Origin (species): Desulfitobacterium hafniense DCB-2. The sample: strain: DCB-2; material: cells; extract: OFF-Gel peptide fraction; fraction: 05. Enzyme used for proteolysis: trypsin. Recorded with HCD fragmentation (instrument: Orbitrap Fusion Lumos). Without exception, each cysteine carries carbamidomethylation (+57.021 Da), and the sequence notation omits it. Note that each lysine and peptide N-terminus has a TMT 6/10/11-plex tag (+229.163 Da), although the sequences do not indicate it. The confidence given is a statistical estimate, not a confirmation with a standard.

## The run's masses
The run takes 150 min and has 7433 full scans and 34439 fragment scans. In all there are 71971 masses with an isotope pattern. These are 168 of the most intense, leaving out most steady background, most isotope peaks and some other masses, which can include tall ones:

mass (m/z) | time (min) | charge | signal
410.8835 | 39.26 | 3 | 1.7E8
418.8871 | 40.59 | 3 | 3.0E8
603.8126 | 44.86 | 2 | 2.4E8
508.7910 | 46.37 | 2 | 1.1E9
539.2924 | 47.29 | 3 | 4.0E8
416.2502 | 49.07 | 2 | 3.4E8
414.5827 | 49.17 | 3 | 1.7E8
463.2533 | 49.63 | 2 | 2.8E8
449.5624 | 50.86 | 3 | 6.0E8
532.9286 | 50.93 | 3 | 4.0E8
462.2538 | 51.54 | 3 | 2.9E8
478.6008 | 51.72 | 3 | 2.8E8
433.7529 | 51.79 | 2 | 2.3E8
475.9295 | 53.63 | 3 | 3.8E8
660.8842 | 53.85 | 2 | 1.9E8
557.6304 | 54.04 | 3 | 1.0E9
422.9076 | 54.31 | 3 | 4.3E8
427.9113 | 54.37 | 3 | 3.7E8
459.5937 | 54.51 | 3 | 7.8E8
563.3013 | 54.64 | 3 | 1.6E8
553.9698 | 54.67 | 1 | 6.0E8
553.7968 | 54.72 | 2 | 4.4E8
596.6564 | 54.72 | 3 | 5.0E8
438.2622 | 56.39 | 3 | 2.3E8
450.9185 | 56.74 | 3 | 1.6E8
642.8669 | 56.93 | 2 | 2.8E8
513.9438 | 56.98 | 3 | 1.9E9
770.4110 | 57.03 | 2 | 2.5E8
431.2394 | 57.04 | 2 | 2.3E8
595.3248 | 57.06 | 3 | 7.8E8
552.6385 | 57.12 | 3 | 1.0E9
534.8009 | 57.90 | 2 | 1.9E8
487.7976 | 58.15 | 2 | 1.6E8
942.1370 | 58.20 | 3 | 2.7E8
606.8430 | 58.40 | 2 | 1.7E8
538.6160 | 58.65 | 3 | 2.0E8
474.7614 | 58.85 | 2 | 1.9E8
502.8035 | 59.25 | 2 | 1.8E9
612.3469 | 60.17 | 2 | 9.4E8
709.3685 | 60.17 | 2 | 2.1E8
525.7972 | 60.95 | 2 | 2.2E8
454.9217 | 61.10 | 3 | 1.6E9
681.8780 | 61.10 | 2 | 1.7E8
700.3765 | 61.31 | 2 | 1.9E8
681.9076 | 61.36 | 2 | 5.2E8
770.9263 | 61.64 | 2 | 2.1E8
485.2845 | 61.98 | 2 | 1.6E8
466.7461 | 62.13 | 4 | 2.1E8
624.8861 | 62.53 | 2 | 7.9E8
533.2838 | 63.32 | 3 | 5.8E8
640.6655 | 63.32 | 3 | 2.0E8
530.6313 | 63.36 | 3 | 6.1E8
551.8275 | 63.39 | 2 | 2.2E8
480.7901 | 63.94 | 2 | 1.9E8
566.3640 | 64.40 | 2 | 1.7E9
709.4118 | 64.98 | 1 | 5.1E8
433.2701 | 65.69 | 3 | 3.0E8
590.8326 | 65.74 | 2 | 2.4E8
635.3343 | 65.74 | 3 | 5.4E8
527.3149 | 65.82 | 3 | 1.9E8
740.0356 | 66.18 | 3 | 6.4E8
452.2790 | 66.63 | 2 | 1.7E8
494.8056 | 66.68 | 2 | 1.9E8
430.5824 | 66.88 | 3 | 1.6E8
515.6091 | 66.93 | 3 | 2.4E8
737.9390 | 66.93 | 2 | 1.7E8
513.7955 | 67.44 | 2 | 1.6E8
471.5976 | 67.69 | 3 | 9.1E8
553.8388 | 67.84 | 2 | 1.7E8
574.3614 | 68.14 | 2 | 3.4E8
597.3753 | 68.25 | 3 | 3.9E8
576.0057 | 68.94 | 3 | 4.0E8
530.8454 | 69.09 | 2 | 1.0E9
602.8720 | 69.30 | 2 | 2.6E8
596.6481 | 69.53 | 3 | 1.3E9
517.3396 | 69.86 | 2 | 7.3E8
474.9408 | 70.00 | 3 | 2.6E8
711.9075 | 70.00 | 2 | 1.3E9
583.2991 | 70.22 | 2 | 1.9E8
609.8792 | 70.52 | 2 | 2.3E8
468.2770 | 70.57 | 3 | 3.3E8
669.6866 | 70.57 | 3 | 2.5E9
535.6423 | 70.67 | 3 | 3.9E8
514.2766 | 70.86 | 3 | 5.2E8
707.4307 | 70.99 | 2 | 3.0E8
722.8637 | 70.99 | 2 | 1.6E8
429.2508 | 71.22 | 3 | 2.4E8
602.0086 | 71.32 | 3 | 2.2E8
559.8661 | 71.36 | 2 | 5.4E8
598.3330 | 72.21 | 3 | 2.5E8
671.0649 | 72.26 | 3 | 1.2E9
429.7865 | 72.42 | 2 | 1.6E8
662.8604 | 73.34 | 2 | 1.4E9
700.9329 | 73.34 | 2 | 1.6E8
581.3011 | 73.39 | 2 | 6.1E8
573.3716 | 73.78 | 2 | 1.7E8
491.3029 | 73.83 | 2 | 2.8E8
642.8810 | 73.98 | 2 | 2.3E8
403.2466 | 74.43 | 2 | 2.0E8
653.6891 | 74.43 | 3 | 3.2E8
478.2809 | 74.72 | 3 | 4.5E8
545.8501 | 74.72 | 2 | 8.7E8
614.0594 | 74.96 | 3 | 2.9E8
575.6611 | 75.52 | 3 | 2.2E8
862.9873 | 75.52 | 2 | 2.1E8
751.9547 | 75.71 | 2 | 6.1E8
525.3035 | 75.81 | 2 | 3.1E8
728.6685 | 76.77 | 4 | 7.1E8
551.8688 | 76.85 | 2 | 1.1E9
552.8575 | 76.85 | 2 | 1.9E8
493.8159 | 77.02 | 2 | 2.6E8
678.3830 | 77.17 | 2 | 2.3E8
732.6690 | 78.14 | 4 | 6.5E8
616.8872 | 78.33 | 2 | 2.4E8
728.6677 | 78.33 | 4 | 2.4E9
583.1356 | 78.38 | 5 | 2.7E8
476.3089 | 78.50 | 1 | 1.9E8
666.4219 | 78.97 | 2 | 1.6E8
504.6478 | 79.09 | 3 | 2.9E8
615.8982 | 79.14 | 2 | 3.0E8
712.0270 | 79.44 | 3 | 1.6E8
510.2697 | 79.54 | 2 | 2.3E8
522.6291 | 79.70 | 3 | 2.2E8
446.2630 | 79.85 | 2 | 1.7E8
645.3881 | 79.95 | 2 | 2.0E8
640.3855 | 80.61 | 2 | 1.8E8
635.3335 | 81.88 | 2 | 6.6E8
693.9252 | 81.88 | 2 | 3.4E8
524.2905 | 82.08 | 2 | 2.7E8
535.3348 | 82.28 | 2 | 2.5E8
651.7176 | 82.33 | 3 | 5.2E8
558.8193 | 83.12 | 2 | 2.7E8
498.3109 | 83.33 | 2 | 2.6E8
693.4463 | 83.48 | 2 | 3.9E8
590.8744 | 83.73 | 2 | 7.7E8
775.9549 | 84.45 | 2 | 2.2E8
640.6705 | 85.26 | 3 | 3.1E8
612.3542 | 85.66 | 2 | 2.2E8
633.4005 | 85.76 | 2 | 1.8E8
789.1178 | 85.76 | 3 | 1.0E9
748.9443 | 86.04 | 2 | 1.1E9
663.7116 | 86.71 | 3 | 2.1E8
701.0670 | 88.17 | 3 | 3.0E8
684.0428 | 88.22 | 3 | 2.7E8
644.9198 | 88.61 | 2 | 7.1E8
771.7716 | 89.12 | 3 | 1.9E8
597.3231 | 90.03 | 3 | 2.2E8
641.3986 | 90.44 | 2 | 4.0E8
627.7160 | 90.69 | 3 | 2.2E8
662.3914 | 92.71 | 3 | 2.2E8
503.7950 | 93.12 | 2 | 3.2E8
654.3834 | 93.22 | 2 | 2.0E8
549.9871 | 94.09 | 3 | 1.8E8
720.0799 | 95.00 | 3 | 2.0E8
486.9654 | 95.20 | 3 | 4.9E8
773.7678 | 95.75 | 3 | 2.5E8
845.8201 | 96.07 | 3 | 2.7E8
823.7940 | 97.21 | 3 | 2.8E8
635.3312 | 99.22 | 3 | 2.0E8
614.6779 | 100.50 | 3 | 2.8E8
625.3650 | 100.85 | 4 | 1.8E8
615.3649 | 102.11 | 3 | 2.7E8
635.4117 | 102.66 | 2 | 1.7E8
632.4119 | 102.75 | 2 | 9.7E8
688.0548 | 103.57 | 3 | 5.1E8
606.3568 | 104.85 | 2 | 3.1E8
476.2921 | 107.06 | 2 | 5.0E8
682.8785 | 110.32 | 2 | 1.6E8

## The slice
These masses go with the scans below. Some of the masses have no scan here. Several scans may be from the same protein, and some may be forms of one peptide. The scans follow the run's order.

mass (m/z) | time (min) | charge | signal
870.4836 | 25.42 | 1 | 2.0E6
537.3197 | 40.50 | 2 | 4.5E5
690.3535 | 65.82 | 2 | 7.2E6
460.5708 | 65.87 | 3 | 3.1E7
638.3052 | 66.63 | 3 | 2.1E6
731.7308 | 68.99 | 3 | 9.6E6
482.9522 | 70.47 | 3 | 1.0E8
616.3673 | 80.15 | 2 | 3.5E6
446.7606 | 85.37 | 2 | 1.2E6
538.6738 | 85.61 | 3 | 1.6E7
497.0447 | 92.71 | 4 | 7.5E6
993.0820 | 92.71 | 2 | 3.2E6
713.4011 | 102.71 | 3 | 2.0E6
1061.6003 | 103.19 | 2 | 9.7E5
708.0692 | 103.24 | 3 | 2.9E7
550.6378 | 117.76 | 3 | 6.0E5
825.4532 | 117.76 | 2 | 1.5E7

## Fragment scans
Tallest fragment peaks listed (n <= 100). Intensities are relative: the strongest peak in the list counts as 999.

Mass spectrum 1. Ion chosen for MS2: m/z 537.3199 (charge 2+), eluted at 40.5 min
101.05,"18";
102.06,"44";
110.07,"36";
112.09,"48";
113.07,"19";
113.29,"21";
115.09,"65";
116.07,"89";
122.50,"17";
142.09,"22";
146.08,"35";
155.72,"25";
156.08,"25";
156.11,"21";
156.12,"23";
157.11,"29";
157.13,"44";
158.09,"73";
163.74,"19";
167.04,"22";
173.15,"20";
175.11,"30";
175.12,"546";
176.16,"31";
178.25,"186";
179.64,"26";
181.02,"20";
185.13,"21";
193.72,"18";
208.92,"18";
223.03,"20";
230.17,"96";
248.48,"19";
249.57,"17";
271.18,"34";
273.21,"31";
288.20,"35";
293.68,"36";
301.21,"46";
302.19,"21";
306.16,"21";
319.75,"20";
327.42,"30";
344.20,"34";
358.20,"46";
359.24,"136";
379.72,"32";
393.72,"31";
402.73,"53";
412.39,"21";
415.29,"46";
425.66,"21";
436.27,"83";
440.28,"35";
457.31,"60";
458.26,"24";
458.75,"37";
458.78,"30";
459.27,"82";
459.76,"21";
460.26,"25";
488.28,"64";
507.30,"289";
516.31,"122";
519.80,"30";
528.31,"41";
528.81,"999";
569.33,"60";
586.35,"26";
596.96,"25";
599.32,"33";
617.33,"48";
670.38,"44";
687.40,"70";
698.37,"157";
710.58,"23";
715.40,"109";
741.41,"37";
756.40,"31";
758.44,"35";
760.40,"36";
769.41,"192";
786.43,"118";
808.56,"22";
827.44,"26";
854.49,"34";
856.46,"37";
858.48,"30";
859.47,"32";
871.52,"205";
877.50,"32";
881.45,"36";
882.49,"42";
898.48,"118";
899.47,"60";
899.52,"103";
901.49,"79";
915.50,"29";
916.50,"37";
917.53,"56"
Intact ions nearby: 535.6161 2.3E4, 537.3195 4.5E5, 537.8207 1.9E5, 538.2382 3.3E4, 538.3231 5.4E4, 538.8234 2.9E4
Assignments: 175.12 is y_1; 288.20 is y_2; 359.24 is y_3; 488.28 is y_4; 617.33 is y_5; 301.21 is b_1; 457.31 is b_2; 586.35 is b_3; 715.40 is b_4; 358.20 is b_4++; 786.43 is b_5; 393.72 is b_5++; 899.52 is b_6; 157.11 is y_1-H2O; 158.09 is y_1-NH3; 271.18 is y_2-NH3; 599.32 is y_5-H2O; 756.40 is y_6-NH3; 440.28 is b_2-NH3; 569.33 is b_3-NH3; 698.37 is b_4-NH3; 769.41 is b_5-NH3; 882.49 is b_6-NH3; 273.21 is a_1; 687.40 is a_4; 758.44 is a_5; 871.52 is a_6; 528.31 is prec-H2O++; 528.81 is prec-NH3++; 157.13 is AI-CO internal; 185.13 is AI internal; 102.06 is immonium E; 112.09 is immonium R-NH3; 230.17 is intact tag
Sequence: AREEAIR (99%)

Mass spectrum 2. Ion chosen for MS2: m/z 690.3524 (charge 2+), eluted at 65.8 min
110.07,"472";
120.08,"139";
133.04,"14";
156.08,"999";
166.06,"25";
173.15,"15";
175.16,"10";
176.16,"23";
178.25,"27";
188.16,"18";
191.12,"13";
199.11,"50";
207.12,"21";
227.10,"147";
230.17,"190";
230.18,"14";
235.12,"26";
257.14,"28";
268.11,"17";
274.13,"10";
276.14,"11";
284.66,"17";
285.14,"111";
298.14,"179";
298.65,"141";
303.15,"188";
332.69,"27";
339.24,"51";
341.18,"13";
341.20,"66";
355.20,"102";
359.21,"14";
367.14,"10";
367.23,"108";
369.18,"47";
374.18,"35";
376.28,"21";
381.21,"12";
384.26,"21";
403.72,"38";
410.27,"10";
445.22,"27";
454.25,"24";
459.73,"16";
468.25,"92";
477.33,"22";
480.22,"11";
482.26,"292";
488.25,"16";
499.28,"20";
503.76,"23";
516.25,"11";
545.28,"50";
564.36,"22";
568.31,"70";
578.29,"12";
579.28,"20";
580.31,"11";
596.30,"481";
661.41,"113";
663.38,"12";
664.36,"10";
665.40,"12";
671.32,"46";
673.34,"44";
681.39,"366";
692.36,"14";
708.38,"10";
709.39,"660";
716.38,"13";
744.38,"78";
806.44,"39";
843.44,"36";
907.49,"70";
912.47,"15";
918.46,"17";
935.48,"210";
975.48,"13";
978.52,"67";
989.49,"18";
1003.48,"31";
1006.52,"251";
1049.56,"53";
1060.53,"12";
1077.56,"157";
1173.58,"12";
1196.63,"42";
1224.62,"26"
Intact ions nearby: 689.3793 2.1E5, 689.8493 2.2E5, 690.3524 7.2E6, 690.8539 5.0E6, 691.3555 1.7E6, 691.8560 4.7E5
Assignments: 156.08 is y_1; 303.15 is y_2; 374.18 is y_3; 445.22 is y_4; 671.32 is y_6; 367.23 is b_1; 482.26 is b_2; 596.30 is b_3; 709.39 is b_4; 806.44 is b_5; 403.72 is b_5++; 935.48 is b_6; 468.25 is b_6++; 1006.52 is b_7; 503.76 is b_7++; 1077.56 is b_8; 1224.62 is b_9; 285.14 is y_2-H2O; 578.29 is b_3-H2O; 579.28 is b_3-NH3; 692.36 is b_4-NH3; 918.46 is b_6-NH3; 459.73 is b_6-NH3++; 989.49 is b_7-NH3; 1060.53 is b_8-NH3; 339.24 is a_1; 568.31 is a_3; 681.39 is a_4; 907.49 is a_6; 978.52 is a_7; 1049.56 is a_8; 1196.63 is a_9; 199.11 is PE-CO internal; 227.10 is PE internal; 298.14 is PEA internal; 369.18 is PEAA internal; 516.25 is PEAAF internal; 110.07 is immonium H; 120.08 is immonium F; 230.17 is intact tag
Sequence: HDNLPEAAFH (99%)

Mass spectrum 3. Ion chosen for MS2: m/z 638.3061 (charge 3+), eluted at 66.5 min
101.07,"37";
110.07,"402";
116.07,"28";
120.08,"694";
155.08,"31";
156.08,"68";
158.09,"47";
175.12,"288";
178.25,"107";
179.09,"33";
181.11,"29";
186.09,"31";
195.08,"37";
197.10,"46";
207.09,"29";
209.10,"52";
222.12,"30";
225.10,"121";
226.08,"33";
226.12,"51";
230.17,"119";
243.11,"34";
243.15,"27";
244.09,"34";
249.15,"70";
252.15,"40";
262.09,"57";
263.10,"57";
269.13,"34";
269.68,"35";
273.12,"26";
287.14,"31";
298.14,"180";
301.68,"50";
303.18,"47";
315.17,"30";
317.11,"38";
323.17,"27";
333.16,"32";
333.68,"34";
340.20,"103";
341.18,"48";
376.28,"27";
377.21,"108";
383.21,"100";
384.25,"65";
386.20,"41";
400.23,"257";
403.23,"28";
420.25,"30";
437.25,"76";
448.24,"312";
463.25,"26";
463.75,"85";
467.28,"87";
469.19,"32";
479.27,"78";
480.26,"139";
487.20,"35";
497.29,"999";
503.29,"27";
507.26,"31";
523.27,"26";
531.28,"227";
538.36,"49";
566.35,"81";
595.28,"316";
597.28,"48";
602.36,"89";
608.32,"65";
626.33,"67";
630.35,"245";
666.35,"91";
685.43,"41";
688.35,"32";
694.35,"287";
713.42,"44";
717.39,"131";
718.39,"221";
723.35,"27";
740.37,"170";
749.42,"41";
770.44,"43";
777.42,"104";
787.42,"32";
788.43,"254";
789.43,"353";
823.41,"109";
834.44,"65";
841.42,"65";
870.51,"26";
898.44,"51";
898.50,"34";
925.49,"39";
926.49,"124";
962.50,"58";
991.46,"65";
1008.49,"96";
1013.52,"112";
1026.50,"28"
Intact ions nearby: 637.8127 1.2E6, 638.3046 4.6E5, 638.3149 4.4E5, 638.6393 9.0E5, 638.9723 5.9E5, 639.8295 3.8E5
Assignments: 175.12 is y_1; 303.18 is y_3; 400.23 is y_4; 497.29 is y_5; 249.15 is y_5++; 626.33 is y_6; 740.37 is y_7; 595.28 is b_3; 694.35 is b_4; 841.42 is b_5; 898.44 is b_6; 1026.50 is b_7; 158.09 is y_1-NH3; 383.21 is y_4-NH3; 480.26 is y_5-NH3; 608.32 is y_6-H2O; 723.35 is y_7-NH3; 823.41 is b_5-H2O; 1008.49 is b_7-H2O; 666.35 is a_4; 226.12 is PGA internal; 323.17 is PPGA internal; 333.16 is FGQ internal; 101.07 is immonium Q; 120.08 is immonium F; 230.17 is intact tag
Sequence: M(+31.99)AMVFGQM(+15.99)NEPPGAR (50%); or MAM(+31.99)VFGQM(+15.99)NEPPGAR (35%)
Positional isomers that this scan does not fully resolve.

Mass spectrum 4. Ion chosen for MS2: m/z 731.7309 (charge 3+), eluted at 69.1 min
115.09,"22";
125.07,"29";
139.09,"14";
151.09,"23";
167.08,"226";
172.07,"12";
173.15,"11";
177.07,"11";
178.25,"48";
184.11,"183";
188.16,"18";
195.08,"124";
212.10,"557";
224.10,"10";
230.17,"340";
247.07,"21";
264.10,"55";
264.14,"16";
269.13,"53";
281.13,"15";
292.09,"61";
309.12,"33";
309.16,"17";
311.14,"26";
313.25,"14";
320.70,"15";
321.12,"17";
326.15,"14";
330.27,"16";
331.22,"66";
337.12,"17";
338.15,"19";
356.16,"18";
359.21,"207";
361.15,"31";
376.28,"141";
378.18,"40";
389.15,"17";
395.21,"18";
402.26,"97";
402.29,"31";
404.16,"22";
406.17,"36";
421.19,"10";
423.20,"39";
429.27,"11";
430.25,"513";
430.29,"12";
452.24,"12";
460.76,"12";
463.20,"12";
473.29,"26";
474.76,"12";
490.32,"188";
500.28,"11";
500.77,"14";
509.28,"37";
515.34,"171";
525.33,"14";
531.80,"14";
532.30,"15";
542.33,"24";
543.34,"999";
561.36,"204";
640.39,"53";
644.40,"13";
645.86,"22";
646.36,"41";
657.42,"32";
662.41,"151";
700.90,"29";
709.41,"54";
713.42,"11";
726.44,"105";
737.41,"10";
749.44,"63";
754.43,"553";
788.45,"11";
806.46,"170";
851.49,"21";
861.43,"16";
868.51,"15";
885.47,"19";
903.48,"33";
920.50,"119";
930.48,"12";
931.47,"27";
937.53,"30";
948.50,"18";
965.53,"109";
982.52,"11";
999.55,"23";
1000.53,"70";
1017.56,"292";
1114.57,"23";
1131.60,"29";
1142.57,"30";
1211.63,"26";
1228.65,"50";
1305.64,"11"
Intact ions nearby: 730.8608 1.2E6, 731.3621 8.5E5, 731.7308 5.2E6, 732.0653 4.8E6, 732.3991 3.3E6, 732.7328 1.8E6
Assignments: 376.28 is y_1; 490.32 is y_2; 561.36 is y_3; 662.41 is y_4; 749.44 is y_5; 806.46 is y_6; 920.50 is y_7; 460.76 is y_7++; 1017.56 is y_8; 509.28 is y_8++; 1131.60 is y_9; 1228.65 is y_10; 359.21 is b_1; 430.25 is b_2; 543.34 is b_3; 640.39 is b_4; 754.43 is b_5; 851.49 is b_6; 965.53 is b_7; 473.29 is y_2-NH3; 644.40 is y_4-H2O; 788.45 is y_6-H2O; 903.48 is y_7-NH3; 452.24 is y_7-NH3++; 999.55 is y_8-H2O; 1000.53 is y_8-NH3; 500.28 is y_8-H2O++; 500.77 is y_8-NH3++; 1114.57 is y_9-NH3; 1211.63 is y_10-NH3; 525.33 is b_3-H2O; 737.41 is b_5-NH3; 948.50 is b_7-NH3; 331.22 is a_1; 402.26 is a_2; 515.34 is a_3; 726.44 is a_5; 937.53 is a_7; 172.07 is NG internal; 184.11 is PN-CO internal; 212.10 is PN internal; 269.13 is PNG internal; 309.16 is PNP internal; 326.15 is NPN internal; 356.16 is PNGS internal; 423.20 is PNPN internal; 230.17 is intact tag
Sequence: EALPNPNPNPNGSTANK (99%)

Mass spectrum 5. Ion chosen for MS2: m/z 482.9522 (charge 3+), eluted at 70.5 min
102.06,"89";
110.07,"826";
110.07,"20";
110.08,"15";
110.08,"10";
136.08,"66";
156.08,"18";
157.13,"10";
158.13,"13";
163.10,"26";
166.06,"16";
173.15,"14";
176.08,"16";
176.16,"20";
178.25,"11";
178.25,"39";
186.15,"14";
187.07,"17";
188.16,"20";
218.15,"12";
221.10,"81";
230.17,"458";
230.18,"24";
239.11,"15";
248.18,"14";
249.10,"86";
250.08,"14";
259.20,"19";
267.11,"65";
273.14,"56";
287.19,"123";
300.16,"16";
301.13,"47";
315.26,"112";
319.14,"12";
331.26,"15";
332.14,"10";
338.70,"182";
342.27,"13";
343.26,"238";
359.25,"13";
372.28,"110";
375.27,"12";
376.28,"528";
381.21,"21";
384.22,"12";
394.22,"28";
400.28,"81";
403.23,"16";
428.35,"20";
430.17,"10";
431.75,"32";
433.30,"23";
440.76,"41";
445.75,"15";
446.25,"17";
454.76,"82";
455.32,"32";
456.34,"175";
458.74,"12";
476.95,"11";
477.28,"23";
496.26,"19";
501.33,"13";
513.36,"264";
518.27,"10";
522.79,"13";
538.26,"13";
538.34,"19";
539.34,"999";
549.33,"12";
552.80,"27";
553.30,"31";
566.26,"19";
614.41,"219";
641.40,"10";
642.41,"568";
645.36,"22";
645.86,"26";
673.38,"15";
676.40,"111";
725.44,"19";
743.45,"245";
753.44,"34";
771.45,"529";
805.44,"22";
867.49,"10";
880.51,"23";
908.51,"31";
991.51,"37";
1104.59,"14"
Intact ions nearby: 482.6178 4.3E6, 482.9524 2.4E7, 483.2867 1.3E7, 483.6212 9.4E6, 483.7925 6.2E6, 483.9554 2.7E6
Assignments: 376.28 is y_1; 539.34 is y_2; 676.40 is y_3; 338.70 is y_3++; 805.44 is y_4; 403.23 is y_4++; 991.51 is y_6; 496.26 is y_6++; 1104.59 is y_7; 552.80 is y_7++; 343.26 is b_1; 456.34 is b_2; 513.36 is b_3; 642.41 is b_4; 771.45 is b_5; 908.51 is b_6; 454.76 is b_6++; 359.25 is y_1-NH3; 394.22 is y_4-H2O++; 458.74 is y_5-H2O++; 753.44 is b_5-H2O; 445.75 is b_6-H2O++; 315.26 is a_1; 428.35 is a_2; 614.41 is a_4; 743.45 is a_5; 880.51 is a_6; 476.95 is prec-H2O+++; 187.07 is GE internal; 239.11 is EH-CO internal; 249.10 is EH-H2O internal; 267.11 is EH internal; 273.14 is HY-CO internal; 300.16 is LGE internal; 301.13 is HY internal; 430.17 is EHY internal; 102.06 is immonium E; 110.07 is immonium H; 136.08 is immonium Y; 230.17 is intact tag; 553.30 is y_7++ isotope
Sequence: ILGEEHYK (50%); or IIGEEHYK (50%)
I/L variants: identical fragment masses.

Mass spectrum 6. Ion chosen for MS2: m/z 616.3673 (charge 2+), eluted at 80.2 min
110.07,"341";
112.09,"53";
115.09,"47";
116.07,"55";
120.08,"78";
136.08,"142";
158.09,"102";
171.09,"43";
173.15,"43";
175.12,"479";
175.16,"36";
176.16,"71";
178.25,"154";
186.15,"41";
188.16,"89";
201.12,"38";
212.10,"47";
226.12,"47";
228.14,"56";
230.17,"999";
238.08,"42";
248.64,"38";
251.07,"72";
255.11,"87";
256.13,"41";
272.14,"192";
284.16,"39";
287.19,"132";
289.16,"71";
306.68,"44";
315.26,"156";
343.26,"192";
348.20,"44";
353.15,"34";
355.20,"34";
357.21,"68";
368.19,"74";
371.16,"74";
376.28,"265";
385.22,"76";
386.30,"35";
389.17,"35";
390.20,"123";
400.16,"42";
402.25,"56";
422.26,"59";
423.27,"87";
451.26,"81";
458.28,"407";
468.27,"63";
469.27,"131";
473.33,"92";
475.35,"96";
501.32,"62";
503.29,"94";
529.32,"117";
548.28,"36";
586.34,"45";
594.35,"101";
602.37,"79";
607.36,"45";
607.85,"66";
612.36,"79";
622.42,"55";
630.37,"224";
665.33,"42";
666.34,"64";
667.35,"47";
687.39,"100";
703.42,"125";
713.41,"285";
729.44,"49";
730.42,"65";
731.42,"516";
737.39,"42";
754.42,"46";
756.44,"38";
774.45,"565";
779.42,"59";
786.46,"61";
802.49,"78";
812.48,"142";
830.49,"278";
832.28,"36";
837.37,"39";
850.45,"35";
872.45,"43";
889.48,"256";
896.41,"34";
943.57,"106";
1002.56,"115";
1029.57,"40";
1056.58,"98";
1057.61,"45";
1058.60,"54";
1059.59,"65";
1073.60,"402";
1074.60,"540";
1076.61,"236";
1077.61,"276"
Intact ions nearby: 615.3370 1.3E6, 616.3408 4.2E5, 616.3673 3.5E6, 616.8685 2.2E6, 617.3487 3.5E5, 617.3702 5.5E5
Assignments: 175.12 is y_1; 289.16 is y_2; 402.25 is y_3; 501.32 is y_4; 602.37 is y_5; 703.42 is y_6; 774.45 is y_7; 889.48 is y_8; 343.26 is b_1; 458.28 is b_2; 529.32 is b_3; 630.37 is b_4; 731.42 is b_5; 830.49 is b_6; 943.57 is b_7; 1057.61 is b_8; 158.09 is y_1-NH3; 272.14 is y_2-NH3; 385.22 is y_3-NH3; 756.44 is y_7-H2O; 872.45 is y_8-NH3; 612.36 is b_4-H2O; 713.41 is b_5-H2O; 812.48 is b_6-H2O; 315.26 is a_1; 802.49 is a_6; 607.36 is prec-H2O++; 607.85 is prec-NH3++; 389.17 is DATT internal; 112.09 is immonium R-NH3; 230.17 is intact tag
Sequence: LDATTVLNR (99%)

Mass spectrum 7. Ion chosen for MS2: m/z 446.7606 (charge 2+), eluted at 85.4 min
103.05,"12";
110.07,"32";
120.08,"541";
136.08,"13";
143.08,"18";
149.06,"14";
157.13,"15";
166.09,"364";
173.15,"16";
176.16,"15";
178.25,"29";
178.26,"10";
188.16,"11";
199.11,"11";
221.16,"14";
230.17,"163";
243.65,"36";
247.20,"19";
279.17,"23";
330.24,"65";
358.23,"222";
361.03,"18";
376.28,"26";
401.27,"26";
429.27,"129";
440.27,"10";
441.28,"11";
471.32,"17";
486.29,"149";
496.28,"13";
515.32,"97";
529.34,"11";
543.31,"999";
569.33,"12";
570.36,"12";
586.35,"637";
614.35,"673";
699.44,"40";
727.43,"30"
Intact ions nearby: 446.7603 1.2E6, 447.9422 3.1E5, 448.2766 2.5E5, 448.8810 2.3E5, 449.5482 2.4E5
Assignments: 166.09 is y_1; 279.17 is y_2; 358.23 is b_1; 429.27 is b_2; 486.29 is b_3; 543.31 is b_4; 614.35 is b_5; 727.43 is b_6; 330.24 is a_1; 401.27 is a_2; 515.32 is a_4; 586.35 is a_5; 699.44 is a_6; 120.08 is immonium F; 230.17 is intact tag
Sequence: QAGGAIF (99%)

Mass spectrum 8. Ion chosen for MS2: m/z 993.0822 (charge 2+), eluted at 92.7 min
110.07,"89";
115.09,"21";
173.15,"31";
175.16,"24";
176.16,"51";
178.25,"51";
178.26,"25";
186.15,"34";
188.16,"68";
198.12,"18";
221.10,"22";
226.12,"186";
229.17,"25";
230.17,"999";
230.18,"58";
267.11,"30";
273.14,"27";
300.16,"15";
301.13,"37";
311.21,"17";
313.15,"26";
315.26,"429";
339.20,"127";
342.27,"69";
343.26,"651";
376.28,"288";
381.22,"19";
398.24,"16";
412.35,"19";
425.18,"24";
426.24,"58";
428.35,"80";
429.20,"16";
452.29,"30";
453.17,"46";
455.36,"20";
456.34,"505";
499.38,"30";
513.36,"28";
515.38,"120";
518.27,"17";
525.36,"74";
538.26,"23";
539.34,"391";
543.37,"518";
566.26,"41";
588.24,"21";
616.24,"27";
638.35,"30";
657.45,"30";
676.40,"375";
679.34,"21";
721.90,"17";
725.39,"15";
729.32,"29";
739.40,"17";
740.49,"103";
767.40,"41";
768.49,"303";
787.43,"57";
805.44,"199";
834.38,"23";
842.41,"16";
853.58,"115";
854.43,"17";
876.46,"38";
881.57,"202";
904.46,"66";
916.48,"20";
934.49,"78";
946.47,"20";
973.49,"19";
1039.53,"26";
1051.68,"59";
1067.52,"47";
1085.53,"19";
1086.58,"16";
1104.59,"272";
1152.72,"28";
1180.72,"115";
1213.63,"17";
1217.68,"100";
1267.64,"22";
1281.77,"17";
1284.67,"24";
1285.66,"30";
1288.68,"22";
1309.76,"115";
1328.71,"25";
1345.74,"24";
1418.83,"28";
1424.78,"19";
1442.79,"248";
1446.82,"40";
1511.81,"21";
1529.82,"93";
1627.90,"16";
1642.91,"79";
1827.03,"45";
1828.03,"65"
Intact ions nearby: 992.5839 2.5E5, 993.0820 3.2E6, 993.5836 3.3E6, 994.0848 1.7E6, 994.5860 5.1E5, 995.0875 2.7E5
Assignments: 376.28 is y_1; 539.34 is y_2; 676.40 is y_3; 805.44 is y_4; 934.49 is y_5; 1104.59 is y_7; 1217.68 is y_8; 1345.74 is y_9; 1442.79 is y_10; 721.90 is y_10++; 1529.82 is y_11; 1642.91 is y_12; 343.26 is b_1; 456.34 is b_2; 543.37 is b_3; 768.49 is b_5; 881.57 is b_6; 1051.68 is b_8; 1180.72 is b_9; 1309.76 is b_10; 1446.82 is b_11; 787.43 is y_4-H2O; 916.48 is y_5-H2O; 973.49 is y_6-H2O; 1086.58 is y_7-H2O; 1328.71 is y_9-NH3; 1424.78 is y_10-H2O; 1511.81 is y_11-H2O; 525.36 is b_3-H2O; 315.26 is a_1; 428.35 is a_2; 515.38 is a_3; 740.49 is a_5; 853.58 is a_6; 1152.72 is a_9; 1281.77 is a_10; 1418.83 is a_11; 198.12 is PQ-CO internal; 226.12 is PQ internal; 267.11 is EH internal; 273.14 is HY-CO internal; 300.16 is LGE internal; 301.13 is HY internal; 313.15 is SPQ internal; 339.20 is PQI internal; 426.24 is LSPQ internal; 429.20 is LGEE internal; 452.29 is PQIL internal; 453.17 is GEEH internal; 638.35 is PQILGE internal; 110.07 is immonium H; 230.17 is intact tag
Sequence: ILSPQILGEEHYK (50%); or ILSPQIIGEEHYK (50%)
I/L variants: identical fragment masses.

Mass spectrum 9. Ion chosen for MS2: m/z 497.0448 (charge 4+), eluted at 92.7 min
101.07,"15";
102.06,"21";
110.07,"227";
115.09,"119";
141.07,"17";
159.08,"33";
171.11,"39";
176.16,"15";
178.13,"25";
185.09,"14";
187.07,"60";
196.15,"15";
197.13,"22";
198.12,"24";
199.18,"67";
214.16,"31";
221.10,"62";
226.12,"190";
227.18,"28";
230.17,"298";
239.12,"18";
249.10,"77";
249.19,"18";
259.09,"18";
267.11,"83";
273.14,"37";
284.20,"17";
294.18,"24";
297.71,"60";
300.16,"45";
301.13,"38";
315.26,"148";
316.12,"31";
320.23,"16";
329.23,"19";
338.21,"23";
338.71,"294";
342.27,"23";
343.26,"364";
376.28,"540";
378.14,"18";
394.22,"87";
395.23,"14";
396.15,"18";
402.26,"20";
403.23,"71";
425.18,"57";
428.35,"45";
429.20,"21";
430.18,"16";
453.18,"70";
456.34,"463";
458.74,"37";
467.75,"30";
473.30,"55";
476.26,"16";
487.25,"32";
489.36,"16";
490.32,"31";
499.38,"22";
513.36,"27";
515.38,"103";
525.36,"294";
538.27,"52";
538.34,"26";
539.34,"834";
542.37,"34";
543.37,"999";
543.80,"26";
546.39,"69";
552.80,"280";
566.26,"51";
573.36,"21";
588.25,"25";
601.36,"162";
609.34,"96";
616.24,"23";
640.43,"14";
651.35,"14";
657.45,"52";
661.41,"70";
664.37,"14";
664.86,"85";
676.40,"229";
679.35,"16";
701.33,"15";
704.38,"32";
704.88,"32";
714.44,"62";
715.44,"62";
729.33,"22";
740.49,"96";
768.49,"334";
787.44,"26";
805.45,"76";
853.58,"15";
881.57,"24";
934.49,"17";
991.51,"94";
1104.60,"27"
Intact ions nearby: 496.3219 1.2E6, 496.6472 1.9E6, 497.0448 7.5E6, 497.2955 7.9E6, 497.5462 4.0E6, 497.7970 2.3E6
Assignments: 376.28 is y_1; 539.34 is y_2; 676.40 is y_3; 338.71 is y_3++; 805.45 is y_4; 403.23 is y_4++; 934.49 is y_5; 467.75 is y_5++; 991.51 is y_6; 1104.60 is y_7; 552.80 is y_7++; 609.34 is y_8++; 343.26 is b_1; 456.34 is b_2; 543.37 is b_3; 640.43 is b_4; 768.49 is b_5; 881.57 is b_6; 787.44 is y_4-H2O; 394.22 is y_4-H2O++; 458.74 is y_5-H2O++; 487.25 is y_6-H2O++; 543.80 is y_7-H2O++; 664.37 is y_9-H2O++; 664.86 is y_9-NH3++; 525.36 is b_3-H2O; 315.26 is a_1; 428.35 is a_2; 515.38 is a_3; 740.49 is a_5; 853.58 is a_6; 159.08 is GE-CO internal; 171.11 is LG internal; 185.09 is SP internal; 187.07 is GE internal; 198.12 is PQ-CO internal; 199.18 is IL-CO internal; 226.12 is PQ internal; 227.18 is IL internal; 239.12 is EH-CO internal; 249.10 is EH-H2O internal; 259.09 is EE internal; 267.11 is EH internal; 273.14 is HY-CO internal; 284.20 is ILG internal; 300.16 is LGE internal; 301.13 is HY internal; 316.12 is GEE internal; 378.14 is EEH-H2O internal; 396.15 is EEH internal; 429.20 is LGEE internal; 430.18 is EHY internal; 453.18 is GEEH internal; 101.07 is immonium Q; 102.06 is immonium E; 110.07 is immonium H; 230.17 is intact tag
Sequence: ILSPQILGEEHYK (50%); or ILSPQIIGEEHYK (50%)
I/L variants: identical fragment masses.

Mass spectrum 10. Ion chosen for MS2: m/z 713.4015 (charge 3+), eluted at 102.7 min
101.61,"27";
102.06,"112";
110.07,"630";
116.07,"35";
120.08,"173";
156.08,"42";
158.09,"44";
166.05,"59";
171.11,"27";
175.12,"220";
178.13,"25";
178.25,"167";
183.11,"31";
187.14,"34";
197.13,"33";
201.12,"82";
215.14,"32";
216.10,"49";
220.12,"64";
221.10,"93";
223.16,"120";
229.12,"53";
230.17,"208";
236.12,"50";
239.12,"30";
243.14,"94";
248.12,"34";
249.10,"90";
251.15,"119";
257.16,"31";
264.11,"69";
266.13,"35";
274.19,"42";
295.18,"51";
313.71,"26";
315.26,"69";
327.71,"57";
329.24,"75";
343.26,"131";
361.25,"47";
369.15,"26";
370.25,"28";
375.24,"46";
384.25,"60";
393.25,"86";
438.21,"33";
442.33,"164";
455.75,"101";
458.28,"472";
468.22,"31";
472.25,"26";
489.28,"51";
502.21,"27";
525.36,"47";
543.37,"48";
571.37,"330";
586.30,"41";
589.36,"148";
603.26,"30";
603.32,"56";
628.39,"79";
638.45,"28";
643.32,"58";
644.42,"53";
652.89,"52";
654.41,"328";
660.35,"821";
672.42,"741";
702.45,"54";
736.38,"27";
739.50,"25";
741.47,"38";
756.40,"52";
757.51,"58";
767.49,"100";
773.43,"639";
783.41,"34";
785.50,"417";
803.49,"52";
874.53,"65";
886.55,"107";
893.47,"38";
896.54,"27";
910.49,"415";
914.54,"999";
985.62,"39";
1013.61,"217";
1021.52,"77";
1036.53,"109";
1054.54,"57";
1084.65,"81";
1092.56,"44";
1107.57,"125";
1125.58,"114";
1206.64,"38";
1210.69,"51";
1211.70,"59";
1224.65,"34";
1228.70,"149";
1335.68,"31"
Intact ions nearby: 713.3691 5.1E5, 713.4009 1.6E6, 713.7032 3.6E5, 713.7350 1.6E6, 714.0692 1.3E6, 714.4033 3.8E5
Assignments: nothing assigned
Sequence: unidentified

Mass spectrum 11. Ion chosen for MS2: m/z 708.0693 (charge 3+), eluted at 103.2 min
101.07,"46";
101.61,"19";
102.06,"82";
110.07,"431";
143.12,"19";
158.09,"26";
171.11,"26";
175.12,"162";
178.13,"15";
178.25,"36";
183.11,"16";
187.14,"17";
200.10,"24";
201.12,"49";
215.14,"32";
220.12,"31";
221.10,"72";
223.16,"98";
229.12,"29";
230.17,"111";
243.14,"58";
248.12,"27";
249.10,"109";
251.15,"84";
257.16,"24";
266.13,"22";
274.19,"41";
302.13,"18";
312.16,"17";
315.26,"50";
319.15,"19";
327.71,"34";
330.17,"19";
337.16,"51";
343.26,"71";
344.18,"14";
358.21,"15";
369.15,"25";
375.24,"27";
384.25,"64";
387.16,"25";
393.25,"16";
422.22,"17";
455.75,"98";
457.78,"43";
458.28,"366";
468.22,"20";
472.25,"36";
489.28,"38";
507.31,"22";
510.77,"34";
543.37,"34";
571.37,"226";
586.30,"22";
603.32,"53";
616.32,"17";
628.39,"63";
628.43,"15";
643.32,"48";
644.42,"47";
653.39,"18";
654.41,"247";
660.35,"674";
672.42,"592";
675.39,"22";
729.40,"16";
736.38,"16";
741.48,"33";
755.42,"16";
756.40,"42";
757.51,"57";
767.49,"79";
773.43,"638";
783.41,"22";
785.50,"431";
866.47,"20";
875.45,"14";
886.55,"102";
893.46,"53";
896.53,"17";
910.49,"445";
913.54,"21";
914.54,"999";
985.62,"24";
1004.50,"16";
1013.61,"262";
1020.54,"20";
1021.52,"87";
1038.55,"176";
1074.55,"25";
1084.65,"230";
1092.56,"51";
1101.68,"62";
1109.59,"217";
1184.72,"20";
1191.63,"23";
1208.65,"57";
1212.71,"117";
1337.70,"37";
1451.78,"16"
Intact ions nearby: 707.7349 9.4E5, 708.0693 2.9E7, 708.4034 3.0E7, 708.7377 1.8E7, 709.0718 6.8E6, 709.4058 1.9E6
Assignments: 175.12 is y_1; 274.19 is y_2; 375.24 is y_3; 489.28 is y_4; 603.32 is y_5; 660.35 is y_6; 773.43 is y_7; 910.49 is y_8; 455.75 is y_8++; 1038.55 is y_9; 1109.59 is y_10; 1208.65 is y_11; 1337.70 is y_12; 343.26 is b_1; 458.28 is b_2; 571.37 is b_3; 672.42 is b_4; 785.50 is b_5; 914.54 is b_6; 1013.61 is b_7; 1084.65 is b_8; 1212.71 is b_9; 675.39 is b_10++; 158.09 is y_1-NH3; 257.16 is y_2-NH3; 358.21 is y_3-NH3; 472.25 is y_4-NH3; 586.30 is y_5-NH3; 643.32 is y_6-NH3; 755.42 is y_7-H2O; 756.40 is y_7-NH3; 893.46 is y_8-NH3; 1020.54 is y_9-H2O; 1021.52 is y_9-NH3; 510.77 is y_9-H2O++; 1092.56 is y_10-NH3; 1191.63 is y_11-NH3; 654.41 is b_4-H2O; 767.49 is b_5-H2O; 896.53 is b_6-H2O; 315.26 is a_1; 543.37 is a_3; 644.42 is a_4; 757.51 is a_5; 886.55 is a_6; 985.62 is a_7; 1184.72 is a_9; 143.12 is VA-CO internal; 171.11 is VA internal; 183.11 is TV-H2O internal; 187.14 is LT-CO internal; 200.10 is AQ internal; 201.12 is TV internal; 215.14 is LT internal; 223.16 is HL-CO internal; 229.12 is DL internal; 243.14 is LE internal; 251.15 is HL internal; 266.13 is QH internal; 312.16 is DLT-H2O internal; 330.17 is DLT internal; 337.16 is AQH internal; 344.18 is TLE internal; 387.16 is GNNT internal; 422.22 is HLGN internal; 101.07 is immonium Q; 102.06 is immonium E; 110.07 is immonium H; 230.17 is intact tag
Sequence: IDLTLEVAQHLGNNTVR (99%)

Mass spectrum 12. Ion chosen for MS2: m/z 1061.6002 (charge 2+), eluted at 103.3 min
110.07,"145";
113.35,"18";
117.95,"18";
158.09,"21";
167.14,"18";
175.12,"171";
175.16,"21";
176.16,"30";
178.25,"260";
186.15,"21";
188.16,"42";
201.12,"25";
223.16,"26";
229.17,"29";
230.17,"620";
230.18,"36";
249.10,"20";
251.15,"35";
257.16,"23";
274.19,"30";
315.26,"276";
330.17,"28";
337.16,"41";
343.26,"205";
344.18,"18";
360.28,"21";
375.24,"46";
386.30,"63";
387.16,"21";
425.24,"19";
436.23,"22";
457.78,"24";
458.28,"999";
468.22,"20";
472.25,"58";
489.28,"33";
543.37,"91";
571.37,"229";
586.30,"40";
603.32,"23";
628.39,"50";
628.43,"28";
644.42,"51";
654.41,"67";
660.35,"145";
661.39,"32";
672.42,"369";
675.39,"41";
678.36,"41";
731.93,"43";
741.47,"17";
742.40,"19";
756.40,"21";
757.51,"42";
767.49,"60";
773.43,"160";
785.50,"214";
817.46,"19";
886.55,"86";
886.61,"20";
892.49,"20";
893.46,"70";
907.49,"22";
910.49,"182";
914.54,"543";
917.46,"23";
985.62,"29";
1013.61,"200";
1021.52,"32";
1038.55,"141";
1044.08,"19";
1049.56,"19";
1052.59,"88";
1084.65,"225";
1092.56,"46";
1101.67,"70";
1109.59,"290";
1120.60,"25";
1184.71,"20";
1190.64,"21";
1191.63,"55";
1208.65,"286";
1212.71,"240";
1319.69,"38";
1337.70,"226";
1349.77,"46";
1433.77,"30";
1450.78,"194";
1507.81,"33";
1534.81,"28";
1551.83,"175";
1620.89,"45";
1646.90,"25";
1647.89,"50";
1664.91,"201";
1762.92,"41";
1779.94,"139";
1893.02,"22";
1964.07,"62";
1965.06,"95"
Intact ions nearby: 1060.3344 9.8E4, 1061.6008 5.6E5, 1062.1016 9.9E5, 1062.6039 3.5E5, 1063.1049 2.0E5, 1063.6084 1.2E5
The same neutral mass as scan 11, at another charge and at about the same time. Recurring here: scan 11's y_5, y_6, y_7, y_8, y_9, y_10, y_11 and y_12.
Assignments: 175.12 is y_1; 274.19 is y_2; 375.24 is y_3; 489.28 is y_4; 603.32 is y_5; 660.35 is y_6; 773.43 is y_7; 910.49 is y_8; 1038.55 is y_9; 1109.59 is y_10; 1208.65 is y_11; 1337.70 is y_12; 1450.78 is y_13; 1551.83 is y_14; 1664.91 is y_15; 1779.94 is y_16; 343.26 is b_1; 458.28 is b_2; 571.37 is b_3; 672.42 is b_4; 785.50 is b_5; 914.54 is b_6; 1013.61 is b_7; 1084.65 is b_8; 1212.71 is b_9; 1349.77 is b_10; 675.39 is b_10++; 731.93 is b_11++; 817.46 is b_13++; 158.09 is y_1-NH3; 257.16 is y_2-NH3; 472.25 is y_4-NH3; 586.30 is y_5-NH3; 756.40 is y_7-NH3; 893.46 is y_8-NH3; 1021.52 is y_9-NH3; 1092.56 is y_10-NH3; 1190.64 is y_11-H2O; 1191.63 is y_11-NH3; 1319.69 is y_12-H2O; 1433.77 is y_13-NH3; 1534.81 is y_14-NH3; 1646.90 is y_15-H2O; 1647.89 is y_15-NH3; 1762.92 is y_16-NH3; 654.41 is b_4-H2O; 767.49 is b_5-H2O; 315.26 is a_1; 543.37 is a_3; 644.42 is a_4; 757.51 is a_5; 886.55 is a_6; 985.62 is a_7; 1184.71 is a_9; 1052.59 is prec-H2O++; 201.12 is TV internal; 223.16 is HL-CO internal; 251.15 is HL internal; 330.17 is DLT internal; 337.16 is AQH internal; 344.18 is TLE internal; 387.16 is GNNT internal; 436.23 is VAQH internal; 110.07 is immonium H; 230.17 is intact tag
Sequence: IDLTLEVAQHLGNNTVR (99%)

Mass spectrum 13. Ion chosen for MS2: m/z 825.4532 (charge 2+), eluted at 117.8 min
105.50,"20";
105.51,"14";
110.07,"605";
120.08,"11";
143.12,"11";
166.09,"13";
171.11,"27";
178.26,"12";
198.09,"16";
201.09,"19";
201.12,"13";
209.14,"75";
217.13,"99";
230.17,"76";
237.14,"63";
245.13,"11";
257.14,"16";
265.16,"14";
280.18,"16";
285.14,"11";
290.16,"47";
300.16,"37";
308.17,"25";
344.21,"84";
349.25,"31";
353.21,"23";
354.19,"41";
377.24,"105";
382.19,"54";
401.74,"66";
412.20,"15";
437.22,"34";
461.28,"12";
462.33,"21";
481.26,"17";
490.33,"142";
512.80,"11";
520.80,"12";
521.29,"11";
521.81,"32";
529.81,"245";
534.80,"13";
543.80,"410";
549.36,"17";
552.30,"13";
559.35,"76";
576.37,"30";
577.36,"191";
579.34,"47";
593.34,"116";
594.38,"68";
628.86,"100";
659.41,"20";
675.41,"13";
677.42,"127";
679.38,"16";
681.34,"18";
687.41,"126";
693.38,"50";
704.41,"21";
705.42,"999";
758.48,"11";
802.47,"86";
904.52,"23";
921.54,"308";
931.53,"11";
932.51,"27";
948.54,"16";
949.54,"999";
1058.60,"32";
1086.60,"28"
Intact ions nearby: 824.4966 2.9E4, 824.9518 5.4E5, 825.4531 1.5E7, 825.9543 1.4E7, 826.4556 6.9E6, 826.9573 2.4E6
Assignments: 166.09 is y_1; 265.16 is y_2; 377.24 is b_1; 490.33 is b_2; 577.36 is b_3; 705.42 is b_4; 802.47 is b_5; 949.54 is b_6; 1086.60 is b_7; 543.80 is b_7++; 593.34 is b_8++; 628.86 is b_9++; 693.38 is b_10++; 559.35 is b_3-H2O; 687.41 is b_4-H2O; 931.53 is b_6-H2O; 932.51 is b_6-NH3; 534.80 is b_7-H2O++; 349.25 is a_1; 462.33 is a_2; 549.36 is a_3; 677.42 is a_4; 921.54 is a_6; 1058.60 is a_7; 143.12 is VA-CO internal; 171.11 is VA internal; 201.09 is AE internal; 201.12 is LS internal; 209.14 is HV-CO internal; 217.13 is PF-CO internal; 237.14 is HV internal; 245.13 is PF internal; 257.14 is FH-CO internal; 285.14 is FH internal; 300.16 is VAE internal; 308.17 is HVA internal; 382.19 is PFH internal; 437.22 is HVAE internal; 481.26 is PFHV internal; 552.30 is PFHVA internal; 681.34 is PFHVAE internal; 110.07 is immonium H; 120.08 is immonium F; 230.17 is intact tag
Sequence: FLSQPFHVAEVF (99%)

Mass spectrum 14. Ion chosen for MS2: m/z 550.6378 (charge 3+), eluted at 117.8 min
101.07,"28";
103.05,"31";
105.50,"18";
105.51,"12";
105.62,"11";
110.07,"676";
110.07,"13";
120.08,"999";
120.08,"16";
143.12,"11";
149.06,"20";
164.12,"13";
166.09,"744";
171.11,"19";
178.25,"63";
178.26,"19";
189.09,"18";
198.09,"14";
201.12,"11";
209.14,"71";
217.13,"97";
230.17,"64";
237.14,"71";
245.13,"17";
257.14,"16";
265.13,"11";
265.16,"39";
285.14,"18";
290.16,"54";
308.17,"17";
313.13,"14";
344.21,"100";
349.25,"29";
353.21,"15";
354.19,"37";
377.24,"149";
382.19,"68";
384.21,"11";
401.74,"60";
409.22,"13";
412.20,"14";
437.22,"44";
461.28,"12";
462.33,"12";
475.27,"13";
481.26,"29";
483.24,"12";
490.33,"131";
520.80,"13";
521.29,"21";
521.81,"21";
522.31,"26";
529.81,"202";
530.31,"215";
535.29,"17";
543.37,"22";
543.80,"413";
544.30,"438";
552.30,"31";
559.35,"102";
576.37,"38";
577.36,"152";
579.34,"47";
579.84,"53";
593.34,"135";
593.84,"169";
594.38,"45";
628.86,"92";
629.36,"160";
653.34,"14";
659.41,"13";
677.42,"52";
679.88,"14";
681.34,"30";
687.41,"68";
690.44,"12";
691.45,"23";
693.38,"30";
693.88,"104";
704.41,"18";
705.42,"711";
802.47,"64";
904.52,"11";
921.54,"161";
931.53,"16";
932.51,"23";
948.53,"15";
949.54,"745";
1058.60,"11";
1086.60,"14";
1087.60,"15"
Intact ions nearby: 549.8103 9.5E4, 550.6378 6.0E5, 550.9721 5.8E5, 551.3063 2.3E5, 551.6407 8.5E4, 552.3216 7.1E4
The same neutral mass as scan 13, at another charge and at about the same time. The peaks in common include scan 13's b_6, b_7, b_7++, b_8++, b_9++, b_10++, y_1 and y_2.
Assignments: 166.09 is y_1; 265.16 is y_2; 377.24 is b_1; 490.33 is b_2; 577.36 is b_3; 705.42 is b_4; 802.47 is b_5; 949.54 is b_6; 1086.60 is b_7; 543.80 is b_7++; 593.34 is b_8++; 628.86 is b_9++; 693.38 is b_10++; 559.35 is b_3-H2O; 687.41 is b_4-H2O; 931.53 is b_6-H2O; 932.51 is b_6-NH3; 535.29 is b_7-NH3++; 349.25 is a_1; 462.33 is a_2; 677.42 is a_4; 921.54 is a_6; 1058.60 is a_7; 143.12 is VA-CO internal; 171.11 is VA internal; 201.12 is LS internal; 209.14 is HV-CO internal; 217.13 is PF-CO internal; 237.14 is HV internal; 245.13 is PF internal; 257.14 is FH-CO internal; 285.14 is FH internal; 308.17 is HVA internal; 382.19 is PFH internal; 384.21 is FHV internal; 437.22 is HVAE internal; 481.26 is PFHV internal; 552.30 is PFHVA internal; 681.34 is PFHVAE internal; 101.07 is immonium Q; 110.07 is immonium H; 120.08 is immonium F; 230.17 is intact tag; 544.30 is b_7++ isotope; 593.84 is b_8++ isotope; 1087.60 is b_7 isotope
Sequence: FLSQPFHVAEVF (99%)

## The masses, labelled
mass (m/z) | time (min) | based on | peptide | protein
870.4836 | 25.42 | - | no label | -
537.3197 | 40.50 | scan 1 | AREEAIR | pnp
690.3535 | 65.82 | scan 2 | HDNLPEAAFH | atpD
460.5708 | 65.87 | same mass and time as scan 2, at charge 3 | HDNLPEAAFH | atpD
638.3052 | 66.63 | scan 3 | M(+31.99)AMVFGQM(+15.99)NEPPGAR (site uncertain) | atpD
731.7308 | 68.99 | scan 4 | EALPNPNPNPNGSTANK | pnp
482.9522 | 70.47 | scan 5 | ILGEEHYK (I or L uncertain) | atpD
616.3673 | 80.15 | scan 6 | LDATTVLNR | atpD
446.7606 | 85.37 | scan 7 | QAGGAIF | pnp
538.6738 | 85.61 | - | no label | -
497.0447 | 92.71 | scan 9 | ILSPQILGEEHYK (I or L uncertain) | atpD
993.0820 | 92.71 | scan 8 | ILSPQILGEEHYK (I or L uncertain) | atpD
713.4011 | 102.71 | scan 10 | no label | -
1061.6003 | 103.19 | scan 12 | IDLTLEVAQHLGNNTVR | atpD
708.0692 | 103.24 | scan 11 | IDLTLEVAQHLGNNTVR | atpD
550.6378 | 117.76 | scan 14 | FLSQPFHVAEVF | atpD
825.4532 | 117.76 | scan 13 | FLSQPFHVAEVF | atpD

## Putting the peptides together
- Scans 1, 4 and 7: 3 peptides of Polyribonucleotide nucleotidyltransferase (pnp, B8FR00). These scans cover residues 27-33, 271-277 and 702-718 of its 723 residues.
- Scans 2, 3, 5, 6, 8, 9, 11, 12, 13 and 14: 7 peptides of ATP synthase subunit beta (atpD, B8FZ34). These scans cover residues 39-55, 205-219, 319-327, 347-359, 403-414 and 439-448 of its 465 residues.